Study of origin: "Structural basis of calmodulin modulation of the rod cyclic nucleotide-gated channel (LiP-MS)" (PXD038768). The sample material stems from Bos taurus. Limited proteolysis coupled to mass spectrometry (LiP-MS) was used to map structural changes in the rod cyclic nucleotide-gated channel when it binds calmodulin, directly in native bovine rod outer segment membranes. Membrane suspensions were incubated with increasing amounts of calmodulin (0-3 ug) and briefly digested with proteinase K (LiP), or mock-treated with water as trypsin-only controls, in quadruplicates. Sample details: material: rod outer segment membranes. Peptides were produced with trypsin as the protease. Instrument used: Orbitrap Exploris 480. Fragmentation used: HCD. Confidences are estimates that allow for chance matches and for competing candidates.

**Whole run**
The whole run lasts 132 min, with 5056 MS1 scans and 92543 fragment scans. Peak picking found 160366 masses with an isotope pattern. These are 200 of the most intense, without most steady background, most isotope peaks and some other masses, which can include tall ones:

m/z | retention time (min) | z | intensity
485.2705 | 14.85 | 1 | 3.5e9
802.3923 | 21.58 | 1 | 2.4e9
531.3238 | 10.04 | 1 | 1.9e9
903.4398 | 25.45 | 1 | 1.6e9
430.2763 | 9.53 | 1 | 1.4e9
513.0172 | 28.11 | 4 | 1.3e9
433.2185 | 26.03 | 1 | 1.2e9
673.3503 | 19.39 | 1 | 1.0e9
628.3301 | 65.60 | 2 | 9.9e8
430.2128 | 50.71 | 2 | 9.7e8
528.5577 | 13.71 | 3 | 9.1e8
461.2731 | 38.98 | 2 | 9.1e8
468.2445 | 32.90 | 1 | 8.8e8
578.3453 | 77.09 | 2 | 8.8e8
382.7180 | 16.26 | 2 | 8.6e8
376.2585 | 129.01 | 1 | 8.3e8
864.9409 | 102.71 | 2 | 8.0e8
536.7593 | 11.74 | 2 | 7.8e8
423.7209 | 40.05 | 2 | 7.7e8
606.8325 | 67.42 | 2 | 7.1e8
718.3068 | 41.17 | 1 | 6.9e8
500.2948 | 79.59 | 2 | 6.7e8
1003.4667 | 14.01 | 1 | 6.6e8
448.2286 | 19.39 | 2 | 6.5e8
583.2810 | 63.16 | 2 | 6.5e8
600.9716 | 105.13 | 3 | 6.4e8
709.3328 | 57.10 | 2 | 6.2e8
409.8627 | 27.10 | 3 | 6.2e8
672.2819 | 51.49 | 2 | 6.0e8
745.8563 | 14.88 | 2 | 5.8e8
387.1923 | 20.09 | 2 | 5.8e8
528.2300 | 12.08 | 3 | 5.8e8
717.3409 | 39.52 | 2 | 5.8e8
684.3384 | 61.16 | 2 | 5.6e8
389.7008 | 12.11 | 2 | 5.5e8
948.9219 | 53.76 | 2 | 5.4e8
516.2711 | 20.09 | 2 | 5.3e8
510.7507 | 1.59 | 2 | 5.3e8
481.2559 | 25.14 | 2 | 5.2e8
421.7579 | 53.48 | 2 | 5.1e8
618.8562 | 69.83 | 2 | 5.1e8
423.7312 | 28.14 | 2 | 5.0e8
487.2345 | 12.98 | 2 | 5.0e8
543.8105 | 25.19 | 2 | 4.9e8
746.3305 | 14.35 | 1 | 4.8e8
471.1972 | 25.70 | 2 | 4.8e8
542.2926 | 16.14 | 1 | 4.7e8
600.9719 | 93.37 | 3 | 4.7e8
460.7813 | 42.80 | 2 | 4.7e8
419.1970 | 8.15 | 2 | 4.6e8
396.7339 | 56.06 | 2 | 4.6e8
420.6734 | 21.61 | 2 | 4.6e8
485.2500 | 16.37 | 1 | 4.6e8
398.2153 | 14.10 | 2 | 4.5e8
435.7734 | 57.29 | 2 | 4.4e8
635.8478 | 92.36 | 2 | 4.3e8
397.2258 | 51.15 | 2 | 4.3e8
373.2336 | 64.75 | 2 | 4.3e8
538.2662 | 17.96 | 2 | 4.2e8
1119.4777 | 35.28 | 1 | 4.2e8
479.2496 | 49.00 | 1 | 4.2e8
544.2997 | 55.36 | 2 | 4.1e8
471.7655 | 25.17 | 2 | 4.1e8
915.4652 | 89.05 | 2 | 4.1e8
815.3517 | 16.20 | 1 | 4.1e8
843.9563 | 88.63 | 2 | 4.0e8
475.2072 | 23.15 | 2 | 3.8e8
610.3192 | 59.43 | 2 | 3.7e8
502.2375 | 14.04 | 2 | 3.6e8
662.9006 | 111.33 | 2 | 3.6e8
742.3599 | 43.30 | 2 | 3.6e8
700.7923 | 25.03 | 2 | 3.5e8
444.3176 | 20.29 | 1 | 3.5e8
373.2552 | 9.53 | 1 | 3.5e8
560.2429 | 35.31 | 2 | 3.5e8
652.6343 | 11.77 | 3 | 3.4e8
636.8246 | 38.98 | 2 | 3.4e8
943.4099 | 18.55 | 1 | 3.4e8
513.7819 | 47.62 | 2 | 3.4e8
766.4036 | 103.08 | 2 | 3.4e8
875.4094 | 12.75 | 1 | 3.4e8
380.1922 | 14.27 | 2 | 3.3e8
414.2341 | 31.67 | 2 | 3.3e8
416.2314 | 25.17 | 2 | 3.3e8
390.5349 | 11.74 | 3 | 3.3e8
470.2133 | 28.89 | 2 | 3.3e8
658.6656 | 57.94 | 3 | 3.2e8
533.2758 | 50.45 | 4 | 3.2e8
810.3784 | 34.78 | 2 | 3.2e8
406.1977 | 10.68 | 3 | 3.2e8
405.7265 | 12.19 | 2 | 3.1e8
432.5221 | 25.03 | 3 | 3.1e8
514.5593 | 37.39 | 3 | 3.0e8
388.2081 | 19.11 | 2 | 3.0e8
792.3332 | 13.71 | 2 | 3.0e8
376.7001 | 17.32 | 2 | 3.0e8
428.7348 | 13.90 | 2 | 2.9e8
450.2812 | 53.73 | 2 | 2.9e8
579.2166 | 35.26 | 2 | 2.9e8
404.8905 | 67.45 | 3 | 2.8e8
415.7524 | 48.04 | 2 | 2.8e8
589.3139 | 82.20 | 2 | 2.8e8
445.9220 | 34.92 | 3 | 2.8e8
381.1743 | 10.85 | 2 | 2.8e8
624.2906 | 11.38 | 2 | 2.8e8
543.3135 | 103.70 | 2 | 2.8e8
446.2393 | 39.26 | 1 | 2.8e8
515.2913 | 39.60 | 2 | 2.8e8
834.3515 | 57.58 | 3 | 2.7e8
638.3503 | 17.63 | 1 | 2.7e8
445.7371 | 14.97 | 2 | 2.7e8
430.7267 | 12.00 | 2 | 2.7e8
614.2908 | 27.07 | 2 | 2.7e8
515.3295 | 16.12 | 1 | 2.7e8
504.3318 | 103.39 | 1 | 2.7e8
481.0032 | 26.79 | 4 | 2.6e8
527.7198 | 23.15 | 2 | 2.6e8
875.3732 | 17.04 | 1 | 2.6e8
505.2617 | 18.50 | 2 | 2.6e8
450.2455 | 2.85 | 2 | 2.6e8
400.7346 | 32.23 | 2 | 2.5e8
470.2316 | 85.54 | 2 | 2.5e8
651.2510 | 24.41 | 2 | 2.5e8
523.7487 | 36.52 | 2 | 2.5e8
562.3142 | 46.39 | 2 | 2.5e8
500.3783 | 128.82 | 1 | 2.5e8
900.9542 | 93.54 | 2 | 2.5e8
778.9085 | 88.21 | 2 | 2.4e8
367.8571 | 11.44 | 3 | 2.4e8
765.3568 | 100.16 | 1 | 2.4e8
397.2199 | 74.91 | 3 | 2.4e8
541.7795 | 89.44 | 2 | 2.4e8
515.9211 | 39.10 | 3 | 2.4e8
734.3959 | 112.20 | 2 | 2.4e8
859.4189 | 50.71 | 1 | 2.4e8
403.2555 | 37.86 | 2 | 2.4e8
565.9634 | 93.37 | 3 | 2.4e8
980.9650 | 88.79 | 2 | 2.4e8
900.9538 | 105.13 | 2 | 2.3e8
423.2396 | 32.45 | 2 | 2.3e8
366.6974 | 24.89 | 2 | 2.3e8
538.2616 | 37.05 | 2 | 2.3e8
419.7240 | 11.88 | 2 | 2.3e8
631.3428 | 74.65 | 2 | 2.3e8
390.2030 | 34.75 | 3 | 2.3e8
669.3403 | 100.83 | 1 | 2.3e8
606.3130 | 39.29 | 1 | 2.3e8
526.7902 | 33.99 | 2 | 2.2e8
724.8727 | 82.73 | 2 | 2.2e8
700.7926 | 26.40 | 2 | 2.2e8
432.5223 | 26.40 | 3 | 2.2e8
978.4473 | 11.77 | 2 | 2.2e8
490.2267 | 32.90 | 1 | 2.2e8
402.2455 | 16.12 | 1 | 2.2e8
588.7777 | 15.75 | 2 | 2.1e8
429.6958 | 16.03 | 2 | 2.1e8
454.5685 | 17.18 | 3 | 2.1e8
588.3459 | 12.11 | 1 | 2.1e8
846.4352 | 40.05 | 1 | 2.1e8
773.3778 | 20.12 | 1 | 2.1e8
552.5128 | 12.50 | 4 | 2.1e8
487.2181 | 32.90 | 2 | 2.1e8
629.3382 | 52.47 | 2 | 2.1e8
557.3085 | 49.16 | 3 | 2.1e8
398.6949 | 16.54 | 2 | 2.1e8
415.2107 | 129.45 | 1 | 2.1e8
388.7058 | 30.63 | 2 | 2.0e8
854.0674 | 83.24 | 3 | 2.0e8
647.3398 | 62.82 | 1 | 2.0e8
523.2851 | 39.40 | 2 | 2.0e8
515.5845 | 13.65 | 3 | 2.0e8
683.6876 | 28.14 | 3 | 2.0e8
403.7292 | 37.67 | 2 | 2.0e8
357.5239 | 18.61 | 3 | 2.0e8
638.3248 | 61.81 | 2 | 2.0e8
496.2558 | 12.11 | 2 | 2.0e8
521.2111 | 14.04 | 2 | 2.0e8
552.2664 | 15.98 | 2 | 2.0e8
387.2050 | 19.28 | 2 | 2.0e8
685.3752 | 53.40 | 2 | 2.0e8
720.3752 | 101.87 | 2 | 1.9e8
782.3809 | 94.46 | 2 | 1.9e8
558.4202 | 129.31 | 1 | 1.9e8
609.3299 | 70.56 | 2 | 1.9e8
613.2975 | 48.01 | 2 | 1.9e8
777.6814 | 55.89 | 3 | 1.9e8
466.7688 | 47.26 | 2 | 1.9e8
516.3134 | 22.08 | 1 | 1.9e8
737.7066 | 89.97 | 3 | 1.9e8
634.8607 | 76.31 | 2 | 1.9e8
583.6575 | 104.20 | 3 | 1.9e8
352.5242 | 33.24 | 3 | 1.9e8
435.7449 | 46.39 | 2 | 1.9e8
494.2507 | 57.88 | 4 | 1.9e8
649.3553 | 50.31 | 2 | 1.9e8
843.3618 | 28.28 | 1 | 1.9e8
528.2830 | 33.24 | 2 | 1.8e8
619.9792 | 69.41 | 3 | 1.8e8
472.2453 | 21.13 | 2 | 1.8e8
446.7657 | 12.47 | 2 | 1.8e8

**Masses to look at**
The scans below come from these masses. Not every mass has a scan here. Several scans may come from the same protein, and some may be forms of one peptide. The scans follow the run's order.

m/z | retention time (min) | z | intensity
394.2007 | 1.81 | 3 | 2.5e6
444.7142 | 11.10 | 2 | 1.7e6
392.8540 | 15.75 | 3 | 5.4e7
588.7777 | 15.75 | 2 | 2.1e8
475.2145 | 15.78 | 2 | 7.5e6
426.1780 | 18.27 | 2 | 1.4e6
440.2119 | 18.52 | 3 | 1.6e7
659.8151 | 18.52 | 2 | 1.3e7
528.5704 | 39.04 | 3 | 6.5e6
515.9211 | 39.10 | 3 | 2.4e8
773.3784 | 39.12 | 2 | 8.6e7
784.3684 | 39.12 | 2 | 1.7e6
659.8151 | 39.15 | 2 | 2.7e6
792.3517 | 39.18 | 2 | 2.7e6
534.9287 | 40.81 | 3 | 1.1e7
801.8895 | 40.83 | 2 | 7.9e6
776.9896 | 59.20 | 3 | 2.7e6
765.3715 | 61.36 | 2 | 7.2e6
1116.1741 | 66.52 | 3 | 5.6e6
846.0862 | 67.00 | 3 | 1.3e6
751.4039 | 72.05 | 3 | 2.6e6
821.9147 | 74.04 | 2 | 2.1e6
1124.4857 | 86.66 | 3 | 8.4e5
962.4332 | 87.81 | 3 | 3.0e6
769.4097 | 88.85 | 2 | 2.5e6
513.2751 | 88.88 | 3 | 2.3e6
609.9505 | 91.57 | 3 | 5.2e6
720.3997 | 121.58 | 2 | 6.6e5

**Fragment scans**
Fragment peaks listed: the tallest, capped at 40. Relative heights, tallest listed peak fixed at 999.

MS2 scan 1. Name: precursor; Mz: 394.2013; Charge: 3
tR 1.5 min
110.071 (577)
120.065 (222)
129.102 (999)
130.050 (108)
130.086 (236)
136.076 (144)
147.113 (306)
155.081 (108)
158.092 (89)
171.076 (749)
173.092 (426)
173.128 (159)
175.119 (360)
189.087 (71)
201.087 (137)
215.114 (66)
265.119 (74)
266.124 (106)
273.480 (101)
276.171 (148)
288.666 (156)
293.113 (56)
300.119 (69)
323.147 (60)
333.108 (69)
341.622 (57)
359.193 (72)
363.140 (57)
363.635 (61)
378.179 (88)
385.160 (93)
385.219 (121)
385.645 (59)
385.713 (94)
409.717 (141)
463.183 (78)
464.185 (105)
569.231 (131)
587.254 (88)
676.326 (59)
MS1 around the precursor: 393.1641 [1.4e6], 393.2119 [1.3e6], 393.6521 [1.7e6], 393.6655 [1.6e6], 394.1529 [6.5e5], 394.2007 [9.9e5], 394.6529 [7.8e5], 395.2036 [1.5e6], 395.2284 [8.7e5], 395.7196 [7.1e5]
Fragment assignments: none
Proposed sequence: unassigned

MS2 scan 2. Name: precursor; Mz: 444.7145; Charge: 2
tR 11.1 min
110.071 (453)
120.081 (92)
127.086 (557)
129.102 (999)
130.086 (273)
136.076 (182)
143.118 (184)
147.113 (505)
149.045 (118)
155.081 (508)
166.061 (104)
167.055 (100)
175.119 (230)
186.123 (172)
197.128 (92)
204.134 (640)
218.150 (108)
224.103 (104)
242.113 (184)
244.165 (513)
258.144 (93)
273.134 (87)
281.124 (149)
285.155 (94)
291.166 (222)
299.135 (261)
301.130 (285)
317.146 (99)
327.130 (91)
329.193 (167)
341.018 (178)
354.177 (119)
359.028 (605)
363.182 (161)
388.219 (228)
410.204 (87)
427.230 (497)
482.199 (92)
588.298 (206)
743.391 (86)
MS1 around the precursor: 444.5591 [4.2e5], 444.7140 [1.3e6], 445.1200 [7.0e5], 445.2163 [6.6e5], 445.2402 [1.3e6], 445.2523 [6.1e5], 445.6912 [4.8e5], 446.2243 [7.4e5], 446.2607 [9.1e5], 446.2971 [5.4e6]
Fragment assignments:
147.113 y1 +K
244.165 y2 +P
588.298 y5 +TNE
363.182 y6 2+ +H
301.130 b2 +YH
129.102 y1-H2O
130.086 y1-NH3
354.177 y6-H2O 2+
273.134 a2
482.199 int(HTNE)
110.071 imm. H
136.076 imm. Y
Proposed sequence: YHTNEPK
Confidence: probable

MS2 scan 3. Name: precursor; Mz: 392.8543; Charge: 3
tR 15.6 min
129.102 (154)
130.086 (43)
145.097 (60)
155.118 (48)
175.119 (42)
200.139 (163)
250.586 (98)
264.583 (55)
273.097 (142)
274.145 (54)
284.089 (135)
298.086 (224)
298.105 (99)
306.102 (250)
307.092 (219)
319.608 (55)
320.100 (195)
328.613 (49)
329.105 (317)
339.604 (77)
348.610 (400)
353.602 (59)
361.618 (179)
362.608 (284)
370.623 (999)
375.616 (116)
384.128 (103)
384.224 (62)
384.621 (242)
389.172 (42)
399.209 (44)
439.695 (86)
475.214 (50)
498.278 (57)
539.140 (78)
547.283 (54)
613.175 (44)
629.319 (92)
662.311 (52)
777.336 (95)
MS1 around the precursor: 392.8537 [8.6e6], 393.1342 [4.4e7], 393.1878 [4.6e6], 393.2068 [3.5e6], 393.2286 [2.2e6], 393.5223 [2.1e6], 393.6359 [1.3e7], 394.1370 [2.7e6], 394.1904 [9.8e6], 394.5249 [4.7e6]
Fragment assignments:
547.283 y4
274.145 y4 2+
662.311 y5 +D
777.336 y6 +D
389.172 y6 2+
439.695 y7 2+ +T
475.214 y8 2+ +A
129.102 y1-H2O
130.086 y1-NH3
200.139 a2
Proposed sequence: NIATDDERDK
Confidence: probable

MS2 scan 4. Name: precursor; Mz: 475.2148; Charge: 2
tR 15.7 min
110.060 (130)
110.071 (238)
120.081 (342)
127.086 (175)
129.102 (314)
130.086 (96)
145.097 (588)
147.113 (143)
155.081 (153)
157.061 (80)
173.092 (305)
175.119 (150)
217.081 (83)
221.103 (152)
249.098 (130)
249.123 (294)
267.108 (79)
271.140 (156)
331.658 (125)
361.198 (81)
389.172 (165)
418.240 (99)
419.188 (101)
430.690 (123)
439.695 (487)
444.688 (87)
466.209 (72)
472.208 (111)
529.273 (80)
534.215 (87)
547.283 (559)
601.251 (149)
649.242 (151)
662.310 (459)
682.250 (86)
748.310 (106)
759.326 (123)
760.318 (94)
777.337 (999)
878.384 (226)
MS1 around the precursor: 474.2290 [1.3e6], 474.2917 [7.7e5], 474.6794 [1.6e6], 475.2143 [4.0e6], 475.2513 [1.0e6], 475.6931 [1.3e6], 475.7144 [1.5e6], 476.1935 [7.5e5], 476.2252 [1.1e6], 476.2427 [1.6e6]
Relative to scan 3, the neutral mass is about 227.13 Da lighter. The two peak together, so the shorter may have broken off the longer in the ion source. Recurring here: that scan's y4, y5, y6, y6 2+ and y7 2+.
Fragment assignments:
147.113 y1 +K
418.240 y3 +RD
547.283 y4 +E
662.310 y5 +D
331.658 y5 2+
777.337 y6 +D
389.172 y6 2+
878.384 y7 +T
439.695 y7 2+
173.092 b2 +AT
129.102 y1-H2O
130.086 y1-NH3
529.273 y4-H2O
759.326 y6-H2O
430.690 y7-H2O 2+
155.081 b2-H2O
145.097 a2
466.209 parent-H2O 2+
217.081 int(TD)
Proposed sequence: ATDDERDK
Confidence: secure

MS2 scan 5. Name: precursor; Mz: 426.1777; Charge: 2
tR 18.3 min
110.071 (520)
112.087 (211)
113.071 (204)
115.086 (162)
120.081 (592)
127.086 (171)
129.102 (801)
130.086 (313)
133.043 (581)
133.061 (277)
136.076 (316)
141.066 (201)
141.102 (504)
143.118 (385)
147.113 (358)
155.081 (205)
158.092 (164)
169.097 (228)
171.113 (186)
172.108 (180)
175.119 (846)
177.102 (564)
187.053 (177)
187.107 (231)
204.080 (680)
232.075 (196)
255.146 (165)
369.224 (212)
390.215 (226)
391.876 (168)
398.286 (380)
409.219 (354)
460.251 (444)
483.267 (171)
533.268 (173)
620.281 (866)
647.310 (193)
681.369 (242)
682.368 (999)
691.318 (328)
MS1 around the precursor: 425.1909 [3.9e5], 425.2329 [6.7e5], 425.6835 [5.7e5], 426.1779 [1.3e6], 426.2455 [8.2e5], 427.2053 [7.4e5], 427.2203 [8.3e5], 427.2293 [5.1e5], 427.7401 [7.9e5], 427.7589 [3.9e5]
Fragment assignments:
175.119 y1 +R
460.251 y4 +GLD
620.281 y5 +C[Carbamidomethyl]
691.318 y6 +A
232.075 b2 +C[Carbamidomethyl]A
158.092 y1-NH3
133.043 a1
204.080 a2
112.087 imm. R-NH3
Proposed sequence: C[Carbamidomethyl]AC[Carbamidomethyl]GLDR
Confidence: secure

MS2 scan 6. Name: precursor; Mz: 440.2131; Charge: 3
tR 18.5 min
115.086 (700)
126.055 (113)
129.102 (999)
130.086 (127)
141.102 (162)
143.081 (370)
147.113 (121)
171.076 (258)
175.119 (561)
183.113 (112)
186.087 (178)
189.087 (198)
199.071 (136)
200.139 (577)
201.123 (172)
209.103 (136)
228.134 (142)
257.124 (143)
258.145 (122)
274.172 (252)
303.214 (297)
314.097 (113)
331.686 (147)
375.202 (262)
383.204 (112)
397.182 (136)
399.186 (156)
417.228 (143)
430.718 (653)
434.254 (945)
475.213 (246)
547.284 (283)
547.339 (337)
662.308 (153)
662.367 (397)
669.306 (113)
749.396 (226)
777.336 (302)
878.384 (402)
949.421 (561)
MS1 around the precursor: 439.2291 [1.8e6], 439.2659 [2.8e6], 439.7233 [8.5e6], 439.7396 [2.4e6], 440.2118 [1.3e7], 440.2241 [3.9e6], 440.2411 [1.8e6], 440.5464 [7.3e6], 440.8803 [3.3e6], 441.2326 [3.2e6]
Against scan 3, the neutral mass is about 142.08 Da heavier. Recurring here: that scan's y4, y5, y6 and y8 2+.
Fragment assignments:
147.113 y1 +K
547.284 y4 +ERD
662.308 y5 +D
777.336 y6 +D
878.384 y7 +T
949.421 y8 +A
475.213 y8 2+
143.081 b2 +AA
257.124 b3 +N
129.102 y1-H2O
130.086 y1-NH3
115.086 a2
Proposed sequence: AANIATDDERDK
Confidence: secure

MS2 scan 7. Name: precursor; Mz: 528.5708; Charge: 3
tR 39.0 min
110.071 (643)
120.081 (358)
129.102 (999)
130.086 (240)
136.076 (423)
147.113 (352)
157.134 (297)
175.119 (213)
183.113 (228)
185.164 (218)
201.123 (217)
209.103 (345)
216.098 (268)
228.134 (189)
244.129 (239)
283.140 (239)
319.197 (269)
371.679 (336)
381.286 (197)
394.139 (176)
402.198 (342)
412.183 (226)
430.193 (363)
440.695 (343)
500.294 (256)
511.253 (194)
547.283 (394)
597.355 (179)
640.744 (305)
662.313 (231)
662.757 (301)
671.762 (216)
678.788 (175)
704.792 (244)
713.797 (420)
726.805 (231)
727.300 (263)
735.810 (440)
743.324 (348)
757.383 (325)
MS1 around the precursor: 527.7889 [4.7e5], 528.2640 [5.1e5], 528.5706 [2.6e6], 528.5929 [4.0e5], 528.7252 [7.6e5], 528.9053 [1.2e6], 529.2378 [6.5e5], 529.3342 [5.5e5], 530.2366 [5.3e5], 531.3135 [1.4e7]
Fragment assignments:
147.113 y1 +K
547.283 y4 +ERD
662.313 y5 +D
678.788 y12 2+
735.810 y13 2+ +N
228.134 b2 +IN
129.102 y1-H2O
130.086 y1-NH3
244.129 y2-H2O
726.805 y13-H2O 2+
727.300 y13-NH3 2+
Proposed sequence: INAANIATDDERDK with a calcium ion in place of two protons (+37.947 Da) (unlocalised)
Confidence: uncertain

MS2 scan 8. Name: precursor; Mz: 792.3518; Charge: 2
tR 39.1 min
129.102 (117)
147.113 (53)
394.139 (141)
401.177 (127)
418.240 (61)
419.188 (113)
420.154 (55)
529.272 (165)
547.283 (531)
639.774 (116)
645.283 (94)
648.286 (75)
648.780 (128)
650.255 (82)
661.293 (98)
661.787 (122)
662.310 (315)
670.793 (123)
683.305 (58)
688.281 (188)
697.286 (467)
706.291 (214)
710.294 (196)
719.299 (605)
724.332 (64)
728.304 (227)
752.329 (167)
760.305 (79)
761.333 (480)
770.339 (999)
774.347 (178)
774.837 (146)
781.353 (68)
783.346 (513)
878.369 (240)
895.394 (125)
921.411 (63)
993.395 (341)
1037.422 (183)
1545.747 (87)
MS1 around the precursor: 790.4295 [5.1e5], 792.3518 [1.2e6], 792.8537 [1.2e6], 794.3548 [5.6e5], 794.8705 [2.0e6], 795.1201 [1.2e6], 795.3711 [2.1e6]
Fragment assignments:
147.113 y1 +K
418.240 y3 +RD
547.283 y4 +E
662.310 y5 +D
1037.422 b10
661.787 b12 2+ +ER
719.299 b13 2+ +D
129.102 y1-H2O
529.272 y4-H2O
645.283 y5-NH3
710.294 b13-H2O 2+
783.346 parent-H2O 2+
401.177 int(DER)
Proposed sequence: INAANIATDDERDK plus a calcium ion in place of two protons (+37.947 Da), site not determined
Confidence: uncertain

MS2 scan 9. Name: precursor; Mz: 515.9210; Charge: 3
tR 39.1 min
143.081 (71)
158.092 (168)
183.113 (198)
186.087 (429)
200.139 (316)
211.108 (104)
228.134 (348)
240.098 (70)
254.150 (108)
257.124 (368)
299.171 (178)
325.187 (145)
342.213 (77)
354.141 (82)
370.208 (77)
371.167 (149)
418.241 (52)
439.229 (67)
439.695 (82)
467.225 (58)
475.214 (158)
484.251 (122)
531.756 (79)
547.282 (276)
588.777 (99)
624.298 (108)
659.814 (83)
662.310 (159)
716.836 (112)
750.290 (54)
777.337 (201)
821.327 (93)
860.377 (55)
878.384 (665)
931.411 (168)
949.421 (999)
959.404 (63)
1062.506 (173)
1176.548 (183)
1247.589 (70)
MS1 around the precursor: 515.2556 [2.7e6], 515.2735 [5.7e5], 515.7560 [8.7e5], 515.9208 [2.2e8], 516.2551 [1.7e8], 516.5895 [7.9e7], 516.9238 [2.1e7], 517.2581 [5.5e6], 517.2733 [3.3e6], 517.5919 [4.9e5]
Against scan 6, the neutral mass is about 227.12 Da heavier. Recurring here: that scan's y4, y5, y6, y7, y8 and y8 2+. Moved by the same mass: scan 6's b2 to 370.208 (b4 here), b3 to 484.251 (b5 here).
Fragment assignments:
418.241 y3 +RDK
547.282 y4 +E
662.310 y5 +D
777.337 y6 +D
878.384 y7 +T
439.695 y7 2+
949.421 y8 +A
475.214 y8 2+
1062.506 y9 +I
531.756 y9 2+
1176.548 y10 +N
588.777 y10 2+
1247.589 y11 +A
624.298 y11 2+
659.814 y12 2+ +A
716.836 y13 2+ +N
228.134 b2 +IN
299.171 b3 +A
370.208 b4 +A
484.251 b5 +N
860.377 y7-H2O
931.411 y8-H2O
211.108 b2-NH3
467.225 b5-NH3
200.139 a2
342.213 a4
143.081 int(AA)
158.092 int(NA-CO)
186.087 int(NA)
257.124 int(NAA)
371.167 int(NAAN)
Proposed sequence: INAANIATDDERDK
Confidence: secure

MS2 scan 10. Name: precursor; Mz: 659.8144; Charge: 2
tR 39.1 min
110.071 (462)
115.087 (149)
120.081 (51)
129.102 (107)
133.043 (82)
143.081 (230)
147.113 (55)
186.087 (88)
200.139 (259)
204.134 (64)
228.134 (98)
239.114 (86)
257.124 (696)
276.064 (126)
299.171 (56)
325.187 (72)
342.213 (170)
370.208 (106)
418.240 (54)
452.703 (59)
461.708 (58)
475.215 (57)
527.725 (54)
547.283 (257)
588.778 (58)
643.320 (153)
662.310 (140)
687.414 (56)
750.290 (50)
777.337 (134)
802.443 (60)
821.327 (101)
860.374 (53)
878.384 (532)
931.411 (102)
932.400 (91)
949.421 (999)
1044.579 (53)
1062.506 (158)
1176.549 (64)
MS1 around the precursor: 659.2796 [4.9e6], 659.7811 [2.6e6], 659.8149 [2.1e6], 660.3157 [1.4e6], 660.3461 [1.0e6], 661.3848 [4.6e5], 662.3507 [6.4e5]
Same neutral mass as scan 6, in a different charge state, but 21 min later. Recurring here: that scan's b3, y1, y4, y5, y6, y7, y8 and y8 2+.
Fragment assignments:
147.113 y1 +K
418.240 y3 +RD
547.283 y4 +E
662.310 y5 +D
777.337 y6 +D
878.384 y7 +T
949.421 y8 +A
475.215 y8 2+
1062.506 y9 +I
1176.549 y10 +N
588.778 y10 2+
143.081 b2 +AA
257.124 b3 +N
370.208 b4 +I
129.102 y1-H2O
860.374 y7-H2O
931.411 y8-H2O
932.400 y8-NH3
239.114 b3-H2O
115.087 a2
342.213 a4
186.087 int(AN)
200.139 int(NI-CO)
228.134 int(NI)
299.171 int(ANI)
Proposed sequence: AANIATDDERDK
Confidence: secure

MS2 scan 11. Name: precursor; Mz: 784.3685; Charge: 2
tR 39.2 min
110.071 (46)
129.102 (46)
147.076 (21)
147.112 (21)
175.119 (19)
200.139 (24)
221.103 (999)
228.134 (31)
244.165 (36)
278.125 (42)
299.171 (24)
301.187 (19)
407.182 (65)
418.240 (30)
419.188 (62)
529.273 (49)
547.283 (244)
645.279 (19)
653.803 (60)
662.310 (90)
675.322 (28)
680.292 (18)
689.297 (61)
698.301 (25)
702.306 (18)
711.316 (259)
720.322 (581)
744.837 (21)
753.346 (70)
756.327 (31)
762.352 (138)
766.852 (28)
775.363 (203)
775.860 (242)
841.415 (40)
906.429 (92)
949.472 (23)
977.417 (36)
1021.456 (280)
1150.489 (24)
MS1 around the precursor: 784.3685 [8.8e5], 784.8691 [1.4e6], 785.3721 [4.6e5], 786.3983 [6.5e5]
Against scan 9, the neutral mass is about 21.98 Da heavier. Shared peaks include that scan's b2, b3, y3, y4 and y5.
Fragment assignments:
147.112 y1 +K
418.240 y3 +RD
547.283 y4 +E
662.310 y5 +D
228.134 b2 +IN
299.171 b3 +A
906.429 b9
1021.456 b10 +D
1150.489 b11 +E
653.803 b12 2+ +R
711.316 b13 2+ +D
129.102 y1-H2O
529.273 y4-H2O
645.279 y5-NH3
702.306 b13-H2O 2+
200.139 a2
775.363 parent-H2O 2+
775.860 parent-NH3 2+
Proposed sequence: INAANIATDDERDK and a sodium ion in place of a proton (+21.982 Da), position not fixed by the fragments
Confidence: probable

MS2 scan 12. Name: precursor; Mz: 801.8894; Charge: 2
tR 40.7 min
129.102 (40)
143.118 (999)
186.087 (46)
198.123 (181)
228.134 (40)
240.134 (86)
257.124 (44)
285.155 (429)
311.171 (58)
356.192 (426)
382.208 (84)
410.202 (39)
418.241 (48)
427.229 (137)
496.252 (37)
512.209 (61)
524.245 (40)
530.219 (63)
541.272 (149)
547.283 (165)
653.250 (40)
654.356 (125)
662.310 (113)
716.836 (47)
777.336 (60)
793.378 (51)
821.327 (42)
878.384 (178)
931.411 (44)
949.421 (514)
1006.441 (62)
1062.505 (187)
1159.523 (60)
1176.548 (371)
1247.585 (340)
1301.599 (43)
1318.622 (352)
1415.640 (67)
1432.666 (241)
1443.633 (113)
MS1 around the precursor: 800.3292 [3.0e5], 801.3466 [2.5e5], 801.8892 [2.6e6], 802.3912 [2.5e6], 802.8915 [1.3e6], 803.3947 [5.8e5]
Against scan 9, the neutral mass is about 57.02 Da heavier. Recurring here: that scan's y5, y6, y7, y8, y9, y10, y11 and y13 2+. Moved by the same mass: scan 9's b2 to 285.155, b3 to 356.192, b4 to 427.229, b5 to 541.272.
Fragment assignments:
418.241 y3 +RDK
547.283 y4 +E
662.310 y5 +D
777.336 y6 +D
878.384 y7 +T
949.421 y8 +A
1062.505 y9 +I
1176.548 y10 +N
1247.585 y11 +A
1318.622 y12 +A
1432.666 y13 +N
716.836 y13 2+
285.155 b2 +[Carbamidomethyl]-IN
356.192 b3 +A
427.229 b4 +A
541.272 b5 +N
654.356 b6 +I
129.102 y1-H2O
931.411 y8-H2O
1159.523 y10-NH3
1301.599 y12-NH3
1415.640 y13-NH3
410.202 b4-NH3
524.245 b5-NH3
143.118 a1
793.378 parent-NH3 2+
186.087 int(NA)
228.134 int(NI)
257.124 int(NAA)
Proposed sequence: [Carbamidomethyl]-INAANIATDDERDK
Confidence: favoured

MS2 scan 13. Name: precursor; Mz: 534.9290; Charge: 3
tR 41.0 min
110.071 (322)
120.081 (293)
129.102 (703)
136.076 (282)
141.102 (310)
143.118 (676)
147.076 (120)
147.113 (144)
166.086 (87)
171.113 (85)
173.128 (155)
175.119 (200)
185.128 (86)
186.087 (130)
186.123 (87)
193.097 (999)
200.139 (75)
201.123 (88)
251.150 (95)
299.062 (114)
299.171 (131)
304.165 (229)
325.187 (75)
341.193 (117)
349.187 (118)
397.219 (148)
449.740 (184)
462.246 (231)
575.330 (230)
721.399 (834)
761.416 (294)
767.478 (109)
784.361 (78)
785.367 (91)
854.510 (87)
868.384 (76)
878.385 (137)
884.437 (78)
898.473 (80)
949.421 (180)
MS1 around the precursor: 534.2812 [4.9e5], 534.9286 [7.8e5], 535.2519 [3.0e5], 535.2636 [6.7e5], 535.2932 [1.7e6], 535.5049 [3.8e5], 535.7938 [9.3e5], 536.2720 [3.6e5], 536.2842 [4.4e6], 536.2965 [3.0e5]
Fragment assignments:
147.113 y1 +K
878.385 y7
949.421 y8 +A
171.113 b1 +[Carbamidomethyl]-I
129.102 y1-H2O
143.118 a1
Proposed sequence: [Carbamidomethyl]-INAANIATDDERDK
Confidence: outside chance

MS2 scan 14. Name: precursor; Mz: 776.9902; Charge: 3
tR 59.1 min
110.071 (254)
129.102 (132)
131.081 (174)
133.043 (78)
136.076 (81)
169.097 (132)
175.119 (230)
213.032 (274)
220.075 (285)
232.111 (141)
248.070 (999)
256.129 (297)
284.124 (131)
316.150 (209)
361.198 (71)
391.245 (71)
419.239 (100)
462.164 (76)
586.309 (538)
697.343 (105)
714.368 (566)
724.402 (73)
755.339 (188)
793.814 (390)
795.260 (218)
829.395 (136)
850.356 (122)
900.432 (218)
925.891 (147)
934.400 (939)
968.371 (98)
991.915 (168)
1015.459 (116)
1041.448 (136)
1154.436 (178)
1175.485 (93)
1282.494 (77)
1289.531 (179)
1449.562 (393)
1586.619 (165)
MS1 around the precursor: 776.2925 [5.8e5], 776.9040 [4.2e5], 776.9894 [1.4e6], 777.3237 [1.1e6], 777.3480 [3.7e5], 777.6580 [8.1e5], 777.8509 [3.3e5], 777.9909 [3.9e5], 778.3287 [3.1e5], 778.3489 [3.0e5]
Fragment assignments:
175.119 y1 +R
361.198 y2 +W
586.309 y4 +PQ
714.368 y5 +Q
829.395 y6 +D
900.432 y7 +A
1015.459 y8 +D
1175.485 y9 +C[Carbamidomethyl]
1289.531 y10 +N
1449.562 y11 +C[Carbamidomethyl]
1586.619 y12 +H
793.814 y12 2+
850.356 y13 2+ +L
934.400 y15 2+ +PA
991.915 y16 2+ +D
1041.448 y17 2+ +V
248.070 b2 +SC[Carbamidomethyl]
462.164 b4 +VD
697.343 y5-NH3
925.891 y15-NH3 2+
220.075 a2
169.097 int(PA)
284.124 int(DPA)
419.239 int(PALH)
110.071 imm. H
133.043 imm. C(cam)
Proposed sequence: SC[Carbamidomethyl]VDPALHC[Carbamidomethyl]NC[Carbamidomethyl]DADQPQWR
Confidence: secure

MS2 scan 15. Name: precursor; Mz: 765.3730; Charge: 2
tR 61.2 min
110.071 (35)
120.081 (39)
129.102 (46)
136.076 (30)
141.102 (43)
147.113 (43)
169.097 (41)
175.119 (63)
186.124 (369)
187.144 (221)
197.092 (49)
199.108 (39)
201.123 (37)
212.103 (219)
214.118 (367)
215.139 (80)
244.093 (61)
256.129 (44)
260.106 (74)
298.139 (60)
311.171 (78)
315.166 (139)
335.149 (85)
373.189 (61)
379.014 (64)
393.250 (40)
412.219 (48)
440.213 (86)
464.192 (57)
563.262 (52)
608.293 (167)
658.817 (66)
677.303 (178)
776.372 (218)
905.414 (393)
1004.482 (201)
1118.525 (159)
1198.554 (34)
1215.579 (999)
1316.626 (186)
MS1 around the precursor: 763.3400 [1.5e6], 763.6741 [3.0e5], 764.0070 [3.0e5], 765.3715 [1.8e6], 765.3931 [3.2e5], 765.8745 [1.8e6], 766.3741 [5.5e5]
Fragment assignments:
175.119 y1 +R
335.149 y2 +C[Carbamidomethyl]
464.192 y3 +E
563.262 y4 +V
677.303 y5 +N
776.372 y6 +V
905.414 y7 +E
1004.482 y8 +V
1118.525 y9 +N
1215.579 y10 +P
608.293 y10 2+
1316.626 y11 +T
658.817 y11 2+
214.118 b2 +NV
315.166 b3 +T
412.219 b4 +P
1198.554 y10-NH3
197.092 b2-NH3
298.139 b3-NH3
186.124 a2
199.108 int(TP)
201.123 int(VT)
212.103 int(PN)
311.171 int(PNV)
440.213 int(PNVE)
Proposed sequence: NVTPNVEVNVEC[Carbamidomethyl]R
Confidence: secure

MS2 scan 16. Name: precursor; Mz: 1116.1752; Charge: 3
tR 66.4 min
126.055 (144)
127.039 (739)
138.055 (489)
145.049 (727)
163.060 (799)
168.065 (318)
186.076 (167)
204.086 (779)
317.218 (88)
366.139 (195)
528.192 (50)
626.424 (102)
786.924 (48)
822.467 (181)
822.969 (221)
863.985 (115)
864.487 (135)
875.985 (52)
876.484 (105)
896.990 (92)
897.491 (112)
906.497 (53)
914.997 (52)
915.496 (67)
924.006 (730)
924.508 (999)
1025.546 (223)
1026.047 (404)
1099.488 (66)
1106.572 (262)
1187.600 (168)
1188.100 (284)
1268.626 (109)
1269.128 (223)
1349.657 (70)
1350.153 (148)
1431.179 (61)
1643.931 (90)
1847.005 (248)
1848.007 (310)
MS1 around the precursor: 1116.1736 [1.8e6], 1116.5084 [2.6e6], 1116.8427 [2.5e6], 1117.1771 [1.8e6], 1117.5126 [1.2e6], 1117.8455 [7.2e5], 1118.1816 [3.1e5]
Fragment assignments: none
Proposed sequence: not identified

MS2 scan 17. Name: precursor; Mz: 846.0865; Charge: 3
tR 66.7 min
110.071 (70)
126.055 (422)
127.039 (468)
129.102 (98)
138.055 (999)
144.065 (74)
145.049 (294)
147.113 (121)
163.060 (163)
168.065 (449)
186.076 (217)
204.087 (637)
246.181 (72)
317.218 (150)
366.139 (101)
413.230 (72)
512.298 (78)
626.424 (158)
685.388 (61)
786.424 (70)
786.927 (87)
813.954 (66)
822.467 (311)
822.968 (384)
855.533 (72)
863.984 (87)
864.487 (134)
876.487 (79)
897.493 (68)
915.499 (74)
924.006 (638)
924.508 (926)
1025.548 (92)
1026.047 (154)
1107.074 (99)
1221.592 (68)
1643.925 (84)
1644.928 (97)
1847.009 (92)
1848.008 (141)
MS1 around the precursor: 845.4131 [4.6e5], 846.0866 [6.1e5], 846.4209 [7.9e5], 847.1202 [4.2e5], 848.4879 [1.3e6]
Fragment assignments:
147.113 y1 +K
246.181 y2 +V
317.218 y3 +A
626.424 y6 +PLV
855.533 y8 +TQ
413.230 b3 +KFH
512.298 b4 +V
129.102 y1-H2O
138.055 HexNAc fragment
144.065 HexNAc fragment
168.065 HexNAc-2H2O
186.076 HexNAc-H2O
204.087 HexNAc
366.139 HexHexNAc
822.467 Y0 2+
924.006 Y1 2+
1025.548 Y2 2+
1643.925 Y0
1847.009 Y1
110.071 imm. H
822.968 Y0 2+ isotope
924.508 Y1 2+ isotope
1026.047 Y2 2+ isotope
1644.928 Y0 isotope
1848.008 Y1 isotope
Proposed sequence: KFHVN[Glycan:HexNAc2Hex3]YTQPLVAVK
Confidence: probable

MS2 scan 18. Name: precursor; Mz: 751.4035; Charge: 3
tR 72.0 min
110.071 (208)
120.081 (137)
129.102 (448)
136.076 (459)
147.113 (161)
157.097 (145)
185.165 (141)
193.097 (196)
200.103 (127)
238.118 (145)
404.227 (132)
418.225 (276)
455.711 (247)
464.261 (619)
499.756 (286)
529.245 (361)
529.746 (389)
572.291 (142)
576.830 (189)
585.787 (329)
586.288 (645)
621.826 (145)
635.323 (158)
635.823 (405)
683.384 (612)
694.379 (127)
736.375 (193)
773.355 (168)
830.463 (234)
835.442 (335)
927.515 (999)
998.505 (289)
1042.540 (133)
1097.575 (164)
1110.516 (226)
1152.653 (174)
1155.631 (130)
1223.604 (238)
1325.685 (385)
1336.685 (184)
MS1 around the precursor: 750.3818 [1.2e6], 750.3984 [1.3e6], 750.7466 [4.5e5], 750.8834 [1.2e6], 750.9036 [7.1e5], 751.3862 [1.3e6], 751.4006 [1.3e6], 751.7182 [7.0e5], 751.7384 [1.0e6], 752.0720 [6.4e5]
Fragment assignments:
147.113 y1 +K
830.463 y7
927.515 y8 +P
464.261 y8 2+
1042.540 y9 +D
1155.631 y10 +L
736.375 b7
835.442 b8 +V
418.225 b8 2+
998.505 b9 +Y
499.756 b9 2+
1097.575 b10 +V
1325.685 b12 +LD
129.102 y1-H2O
694.379 int(PPKEEL)
136.076 imm. Y
Proposed sequence: GPAREPQVYVLDPPKEELSK
Confidence: probable

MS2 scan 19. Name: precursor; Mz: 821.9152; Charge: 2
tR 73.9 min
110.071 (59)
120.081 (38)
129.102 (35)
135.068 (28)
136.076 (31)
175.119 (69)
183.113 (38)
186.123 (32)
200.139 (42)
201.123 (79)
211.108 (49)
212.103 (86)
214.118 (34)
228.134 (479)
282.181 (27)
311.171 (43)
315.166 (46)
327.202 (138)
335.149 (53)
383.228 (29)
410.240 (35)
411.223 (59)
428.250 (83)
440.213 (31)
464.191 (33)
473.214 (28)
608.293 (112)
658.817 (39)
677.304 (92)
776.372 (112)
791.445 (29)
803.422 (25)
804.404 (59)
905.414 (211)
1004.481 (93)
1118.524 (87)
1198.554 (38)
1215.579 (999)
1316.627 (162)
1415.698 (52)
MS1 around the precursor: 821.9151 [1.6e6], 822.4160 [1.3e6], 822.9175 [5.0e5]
Compared with scan 15, this peptide measures about 113.08 Da heavier. The peaks in common include that scan's y6, y7, y8, y9, y10, y10 2+, y11 and y11 2+. Shifted by that mass: that scan's b2 to 327.202 (b3 here), b3 to 428.250 (b4 here).
Fragment assignments:
175.119 y1 +R
335.149 y2 +C[Carbamidomethyl]
464.191 y3 +E
677.304 y5 +NV
776.372 y6 +V
905.414 y7 +E
1004.481 y8 +V
1118.524 y9 +N
1215.579 y10 +P
608.293 y10 2+
1316.627 y11 +T
658.817 y11 2+
1415.698 y12 +V
228.134 b2 +LN
327.202 b3 +V
428.250 b4 +T
1198.554 y10-NH3
211.108 b2-NH3
410.240 b4-H2O
411.223 b4-NH3
200.139 a2
183.113 int(VT-H2O)
186.123 int(NV-CO)
201.123 int(VT)
212.103 int(PN)
214.118 int(NV)
311.171 int(PNV)
315.166 int(NVT)
440.213 int(PNVE)
Proposed sequence: LNVTPNVEVNVEC[Carbamidomethyl]R
Confidence: secure

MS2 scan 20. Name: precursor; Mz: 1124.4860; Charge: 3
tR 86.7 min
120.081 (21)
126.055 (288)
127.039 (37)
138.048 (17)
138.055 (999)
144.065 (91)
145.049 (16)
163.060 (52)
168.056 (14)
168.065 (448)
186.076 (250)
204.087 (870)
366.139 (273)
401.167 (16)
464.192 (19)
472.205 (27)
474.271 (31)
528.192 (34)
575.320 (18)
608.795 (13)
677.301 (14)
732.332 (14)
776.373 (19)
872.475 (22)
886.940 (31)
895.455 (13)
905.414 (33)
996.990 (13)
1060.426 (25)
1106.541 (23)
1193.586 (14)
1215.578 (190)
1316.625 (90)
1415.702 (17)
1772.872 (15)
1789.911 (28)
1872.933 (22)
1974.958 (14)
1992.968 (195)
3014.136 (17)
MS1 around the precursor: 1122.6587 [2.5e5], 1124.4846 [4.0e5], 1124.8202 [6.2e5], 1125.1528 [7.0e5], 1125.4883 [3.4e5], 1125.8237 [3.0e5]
Fragment assignments:
464.192 y3 +EC[Carbamidomethyl]R
677.301 y5 +NV
776.373 y6 +V
905.414 y7 +E
1215.578 y10 +PNV
1316.625 y11 +T
1415.702 y12 +V
474.271 b4
575.320 b5 +T
138.055 HexNAc fragment
144.065 HexNAc fragment
168.065 HexNAc-2H2O
186.076 HexNAc-H2O
204.087 HexNAc
366.139 HexHexNAc
528.192 Hex2HexNAc
895.455 Y0 2+
996.990 Y1 2+
1992.968 Y1
120.081 imm. F
Proposed sequence: FLN[Glycan:HexNAc3Hex6]VTPNVEVNVEC[Carbamidomethyl]R
Confidence: probable

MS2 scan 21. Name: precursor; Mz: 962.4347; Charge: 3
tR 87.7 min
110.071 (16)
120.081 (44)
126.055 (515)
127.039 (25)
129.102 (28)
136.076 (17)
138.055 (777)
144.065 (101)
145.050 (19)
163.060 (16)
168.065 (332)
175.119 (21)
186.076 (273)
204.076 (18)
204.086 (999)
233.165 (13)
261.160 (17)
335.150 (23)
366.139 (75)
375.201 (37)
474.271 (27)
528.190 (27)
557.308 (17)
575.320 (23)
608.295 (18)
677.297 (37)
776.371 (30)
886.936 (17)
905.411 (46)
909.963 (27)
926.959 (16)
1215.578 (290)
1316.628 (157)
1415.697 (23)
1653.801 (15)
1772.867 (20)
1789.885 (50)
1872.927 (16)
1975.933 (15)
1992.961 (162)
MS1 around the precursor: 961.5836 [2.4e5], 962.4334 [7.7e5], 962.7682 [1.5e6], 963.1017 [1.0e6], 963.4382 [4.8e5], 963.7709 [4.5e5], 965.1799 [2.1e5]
Fragment assignments:
175.119 y1 +R
335.150 y2 +C[Carbamidomethyl]
677.297 y5 +NVE
776.371 y6 +V
905.411 y7 +E
1215.578 y10 +PNV
608.295 y10 2+
1316.628 y11 +T
1415.697 y12 +V
261.160 b2 +FL
375.201 b3 +N
474.271 b4 +V
575.320 b5 +T
557.308 b5-H2O
233.165 a2
138.055 HexNAc fragment
144.065 HexNAc fragment
168.065 HexNAc-2H2O
186.076 HexNAc-H2O
204.086 HexNAc
366.139 HexHexNAc
528.190 Hex2HexNAc
1789.885 Y0
1992.961 Y1
120.081 imm. F
Proposed sequence: FLN[Glycan:HexNAc3Hex3]VTPNVEVNVEC[Carbamidomethyl]R
Confidence: probable

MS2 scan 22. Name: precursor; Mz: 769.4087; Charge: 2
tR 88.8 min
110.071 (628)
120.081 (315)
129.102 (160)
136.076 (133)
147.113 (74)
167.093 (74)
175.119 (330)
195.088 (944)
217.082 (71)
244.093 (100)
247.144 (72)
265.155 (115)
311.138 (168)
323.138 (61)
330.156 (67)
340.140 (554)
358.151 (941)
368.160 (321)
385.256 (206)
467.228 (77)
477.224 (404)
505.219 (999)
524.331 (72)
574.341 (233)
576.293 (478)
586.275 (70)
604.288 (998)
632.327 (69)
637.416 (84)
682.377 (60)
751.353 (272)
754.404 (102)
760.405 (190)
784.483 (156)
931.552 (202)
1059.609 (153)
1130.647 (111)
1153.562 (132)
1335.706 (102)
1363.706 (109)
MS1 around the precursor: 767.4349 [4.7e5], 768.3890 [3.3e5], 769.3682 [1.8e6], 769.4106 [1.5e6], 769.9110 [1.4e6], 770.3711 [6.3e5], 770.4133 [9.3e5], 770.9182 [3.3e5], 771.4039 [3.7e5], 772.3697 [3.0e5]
Fragment assignments:
175.119 y1 +R
385.256 y3 +PL
574.341 y9 2+
682.377 y11 2+ +SE
1153.562 b10
1363.706 b12 +PL
524.331 y4-NH3
637.416 y5-NH3
784.483 y6-NH3
931.552 y7-NH3
1059.609 y8-NH3
1130.647 y9-NH3
244.093 b3-H2O
1335.706 a12
760.405 parent-H2O 2+
120.081 imm. F
Proposed sequence: SSSEAQFFLRPLR
Confidence: probable

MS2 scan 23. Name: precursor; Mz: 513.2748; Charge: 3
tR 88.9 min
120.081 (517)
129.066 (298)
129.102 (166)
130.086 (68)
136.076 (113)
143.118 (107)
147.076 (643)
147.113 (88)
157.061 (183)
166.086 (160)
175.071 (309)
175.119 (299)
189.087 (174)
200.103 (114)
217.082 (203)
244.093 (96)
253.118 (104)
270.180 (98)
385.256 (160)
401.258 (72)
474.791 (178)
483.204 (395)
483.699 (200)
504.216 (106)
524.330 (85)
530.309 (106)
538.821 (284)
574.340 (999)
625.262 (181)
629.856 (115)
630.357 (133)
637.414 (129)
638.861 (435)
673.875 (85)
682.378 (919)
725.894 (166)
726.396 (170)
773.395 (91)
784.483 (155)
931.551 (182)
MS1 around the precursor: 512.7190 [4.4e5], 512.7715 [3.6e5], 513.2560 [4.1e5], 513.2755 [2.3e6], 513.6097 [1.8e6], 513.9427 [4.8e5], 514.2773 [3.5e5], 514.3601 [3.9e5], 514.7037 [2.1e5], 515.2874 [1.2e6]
Same neutral mass as scan 22, at another charge and at about the same time. Recurring here: scan 22's y1, y3, y9 2+ and y11 2+.
Fragment assignments:
175.119 y1 +R
385.256 y3 +PL
401.258 y6 2+ +FLR
474.791 y7 2+ +F
538.821 y8 2+ +Q
574.340 y9 2+ +A
638.861 y10 2+ +E
682.378 y11 2+ +S
725.894 y12 2+ +S
175.071 b2 +SS
524.330 y4-NH3
637.414 y5-NH3
784.483 y6-NH3
931.551 y7-NH3
530.309 y8-NH3 2+
629.856 y10-H2O 2+
157.061 b2-H2O
244.093 b3-H2O
147.076 a2
189.087 int(SE-CO)
200.103 int(AQ)
217.082 int(SE)
120.081 imm. F
630.357 y10-H2O 2+ isotope
726.396 y12 2+ isotope
Proposed sequence: SSSEAQFFLRPLR
Confidence: secure

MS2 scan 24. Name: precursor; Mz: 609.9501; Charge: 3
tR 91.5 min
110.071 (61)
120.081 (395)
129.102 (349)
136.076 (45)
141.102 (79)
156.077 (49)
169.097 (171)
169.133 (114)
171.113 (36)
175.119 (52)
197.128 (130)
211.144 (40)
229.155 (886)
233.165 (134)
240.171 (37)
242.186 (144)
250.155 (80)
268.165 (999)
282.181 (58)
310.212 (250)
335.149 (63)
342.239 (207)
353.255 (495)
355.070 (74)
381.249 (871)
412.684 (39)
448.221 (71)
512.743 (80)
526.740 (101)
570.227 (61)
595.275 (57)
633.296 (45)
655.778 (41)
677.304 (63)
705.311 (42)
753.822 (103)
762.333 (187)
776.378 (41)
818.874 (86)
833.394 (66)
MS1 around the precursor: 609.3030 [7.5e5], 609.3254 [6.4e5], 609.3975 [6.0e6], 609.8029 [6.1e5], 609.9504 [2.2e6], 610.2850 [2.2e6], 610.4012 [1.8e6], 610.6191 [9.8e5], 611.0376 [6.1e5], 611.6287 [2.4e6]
Fragment assignments:
175.119 y1 +R
335.149 y2 +C[Carbamidomethyl]
677.304 y5 +NVE
776.378 y6 +V
570.227 y9-NH3 2+
233.165 a2
120.081 imm. F
Proposed sequence: FLNVTPNVEVNVEC[Carbamidomethyl]R, carrying a calcium ion in place of two protons (+37.947 Da) at an undetermined site
Confidence: uncertain

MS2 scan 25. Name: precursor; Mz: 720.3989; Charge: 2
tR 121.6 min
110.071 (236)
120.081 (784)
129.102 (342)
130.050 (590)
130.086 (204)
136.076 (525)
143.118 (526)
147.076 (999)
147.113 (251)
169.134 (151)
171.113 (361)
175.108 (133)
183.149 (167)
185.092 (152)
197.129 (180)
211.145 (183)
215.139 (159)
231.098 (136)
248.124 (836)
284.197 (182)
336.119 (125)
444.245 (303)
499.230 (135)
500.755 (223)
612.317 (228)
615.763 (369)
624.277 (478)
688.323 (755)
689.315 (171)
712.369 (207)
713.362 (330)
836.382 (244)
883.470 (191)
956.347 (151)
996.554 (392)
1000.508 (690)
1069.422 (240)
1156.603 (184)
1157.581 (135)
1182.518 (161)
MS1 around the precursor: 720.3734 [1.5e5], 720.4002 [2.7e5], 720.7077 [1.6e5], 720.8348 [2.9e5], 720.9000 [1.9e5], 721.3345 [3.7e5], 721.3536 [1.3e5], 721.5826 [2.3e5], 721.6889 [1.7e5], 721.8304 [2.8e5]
Fragment assignments:
147.076 y1 +Q
248.124 y2 +T
444.245 y4 +PV
1156.603 y10
171.113 b2 +GL
284.197 b3 +L
883.470 b8
996.554 b9 +L
130.050 y1-NH3
231.098 y2-NH3
143.118 a2
169.134 int(PV-CO)
183.149 int(LP-CO)
197.129 int(PV)
211.145 int(LP)
215.139 int(LT)
499.230 int(FVDH)
110.071 imm. H
120.081 imm. F
Proposed sequence: GLLTFVDHLPVTQ
Confidence: secure

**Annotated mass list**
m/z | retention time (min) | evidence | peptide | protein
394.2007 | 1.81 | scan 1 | unassigned | -
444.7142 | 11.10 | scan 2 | YHTNEPK | CNTNAP1
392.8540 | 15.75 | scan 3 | NIATDDERDK | ATP1B2
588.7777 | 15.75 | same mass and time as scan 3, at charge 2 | NIATDDERDK | ATP1B2
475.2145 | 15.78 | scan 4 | ATDDERDK | ATP1B2
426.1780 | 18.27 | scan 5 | C[Carbamidomethyl]AC[Carbamidomethyl]GLDR | CNTNAP1
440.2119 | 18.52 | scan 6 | AANIATDDERDK | ATP1B2
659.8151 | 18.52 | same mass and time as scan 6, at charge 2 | AANIATDDERDK | ATP1B2
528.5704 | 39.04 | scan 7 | INAANIATDDERDK + a calcium ion in place of two protons (+37.947 Da) (site open) (only a guess) | ATP1B2, if the peptide is right
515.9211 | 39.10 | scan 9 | INAANIATDDERDK | ATP1B2
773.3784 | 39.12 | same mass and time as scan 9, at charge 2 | INAANIATDDERDK | ATP1B2
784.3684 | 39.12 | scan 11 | INAANIATDDERDK, carrying a sodium ion in place of a proton (+21.982 Da) at an undetermined site | ATP1B2
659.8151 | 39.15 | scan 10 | AANIATDDERDK | ATP1B2
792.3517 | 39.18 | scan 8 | INAANIATDDERDK with a calcium ion in place of two protons (+37.947 Da) (unlocalised) (only a guess) | ATP1B2, if the peptide is right
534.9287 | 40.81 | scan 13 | [Carbamidomethyl]-INAANIATDDERDK (only a guess) | ATP1B2, if the peptide is right
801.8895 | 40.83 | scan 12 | [Carbamidomethyl]-INAANIATDDERDK (uncertain) | ATP1B2, if the peptide is right
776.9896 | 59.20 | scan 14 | SC[Carbamidomethyl]VDPALHC[Carbamidomethyl]NC[Carbamidomethyl]DADQPQWR | CNTNAP1
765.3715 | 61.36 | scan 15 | NVTPNVEVNVEC[Carbamidomethyl]R | ATP1B2
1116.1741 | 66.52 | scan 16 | unassigned | -
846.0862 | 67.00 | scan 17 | KFHVN[Glycan:HexNAc2Hex3]YTQPLVAVK | ATP1B2
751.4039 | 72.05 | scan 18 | GPAREPQVYVLDPPKEELSK | Ig-like domain-containing protein (A0AAA9T0J6)
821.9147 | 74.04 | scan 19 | LNVTPNVEVNVEC[Carbamidomethyl]R | ATP1B2
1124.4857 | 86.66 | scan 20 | FLN[Glycan:HexNAc3Hex6]VTPNVEVNVEC[Carbamidomethyl]R | ATP1B2
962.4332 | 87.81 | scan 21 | FLN[Glycan:HexNAc3Hex3]VTPNVEVNVEC[Carbamidomethyl]R | ATP1B2
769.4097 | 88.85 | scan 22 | SSSEAQFFLRPLR | CNTNAP1
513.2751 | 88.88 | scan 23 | SSSEAQFFLRPLR | CNTNAP1
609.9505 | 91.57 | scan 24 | FLNVTPNVEVNVEC[Carbamidomethyl]R, carrying a calcium ion in place of two protons (+37.947 Da) at an undetermined site (only a guess) | ATP1B2, if the peptide is right
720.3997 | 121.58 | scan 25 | GLLTFVDHLPVTQ | CNTNAP1

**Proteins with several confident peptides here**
- Scans 2, 5, 14, 22, 23 and 25: 5 peptides of Contactin associated protein 1 (CNTNAP1, F1MJQ2). These scans cover residues 715-740, 744-756, 765-777 and 1315-1321 of its 1388 residues.
- Scans 3, 4, 6, 9, 10, 11, 15, 17, 19, 20 and 21: 8 peptides of Sodium/potassium-transporting ATPase subunit beta-2 (ATP1B2, Q28030). These scans cover residues 234-276 of its 290 residues. Scans 7, 8, 12, 13 and 24 may belong here too.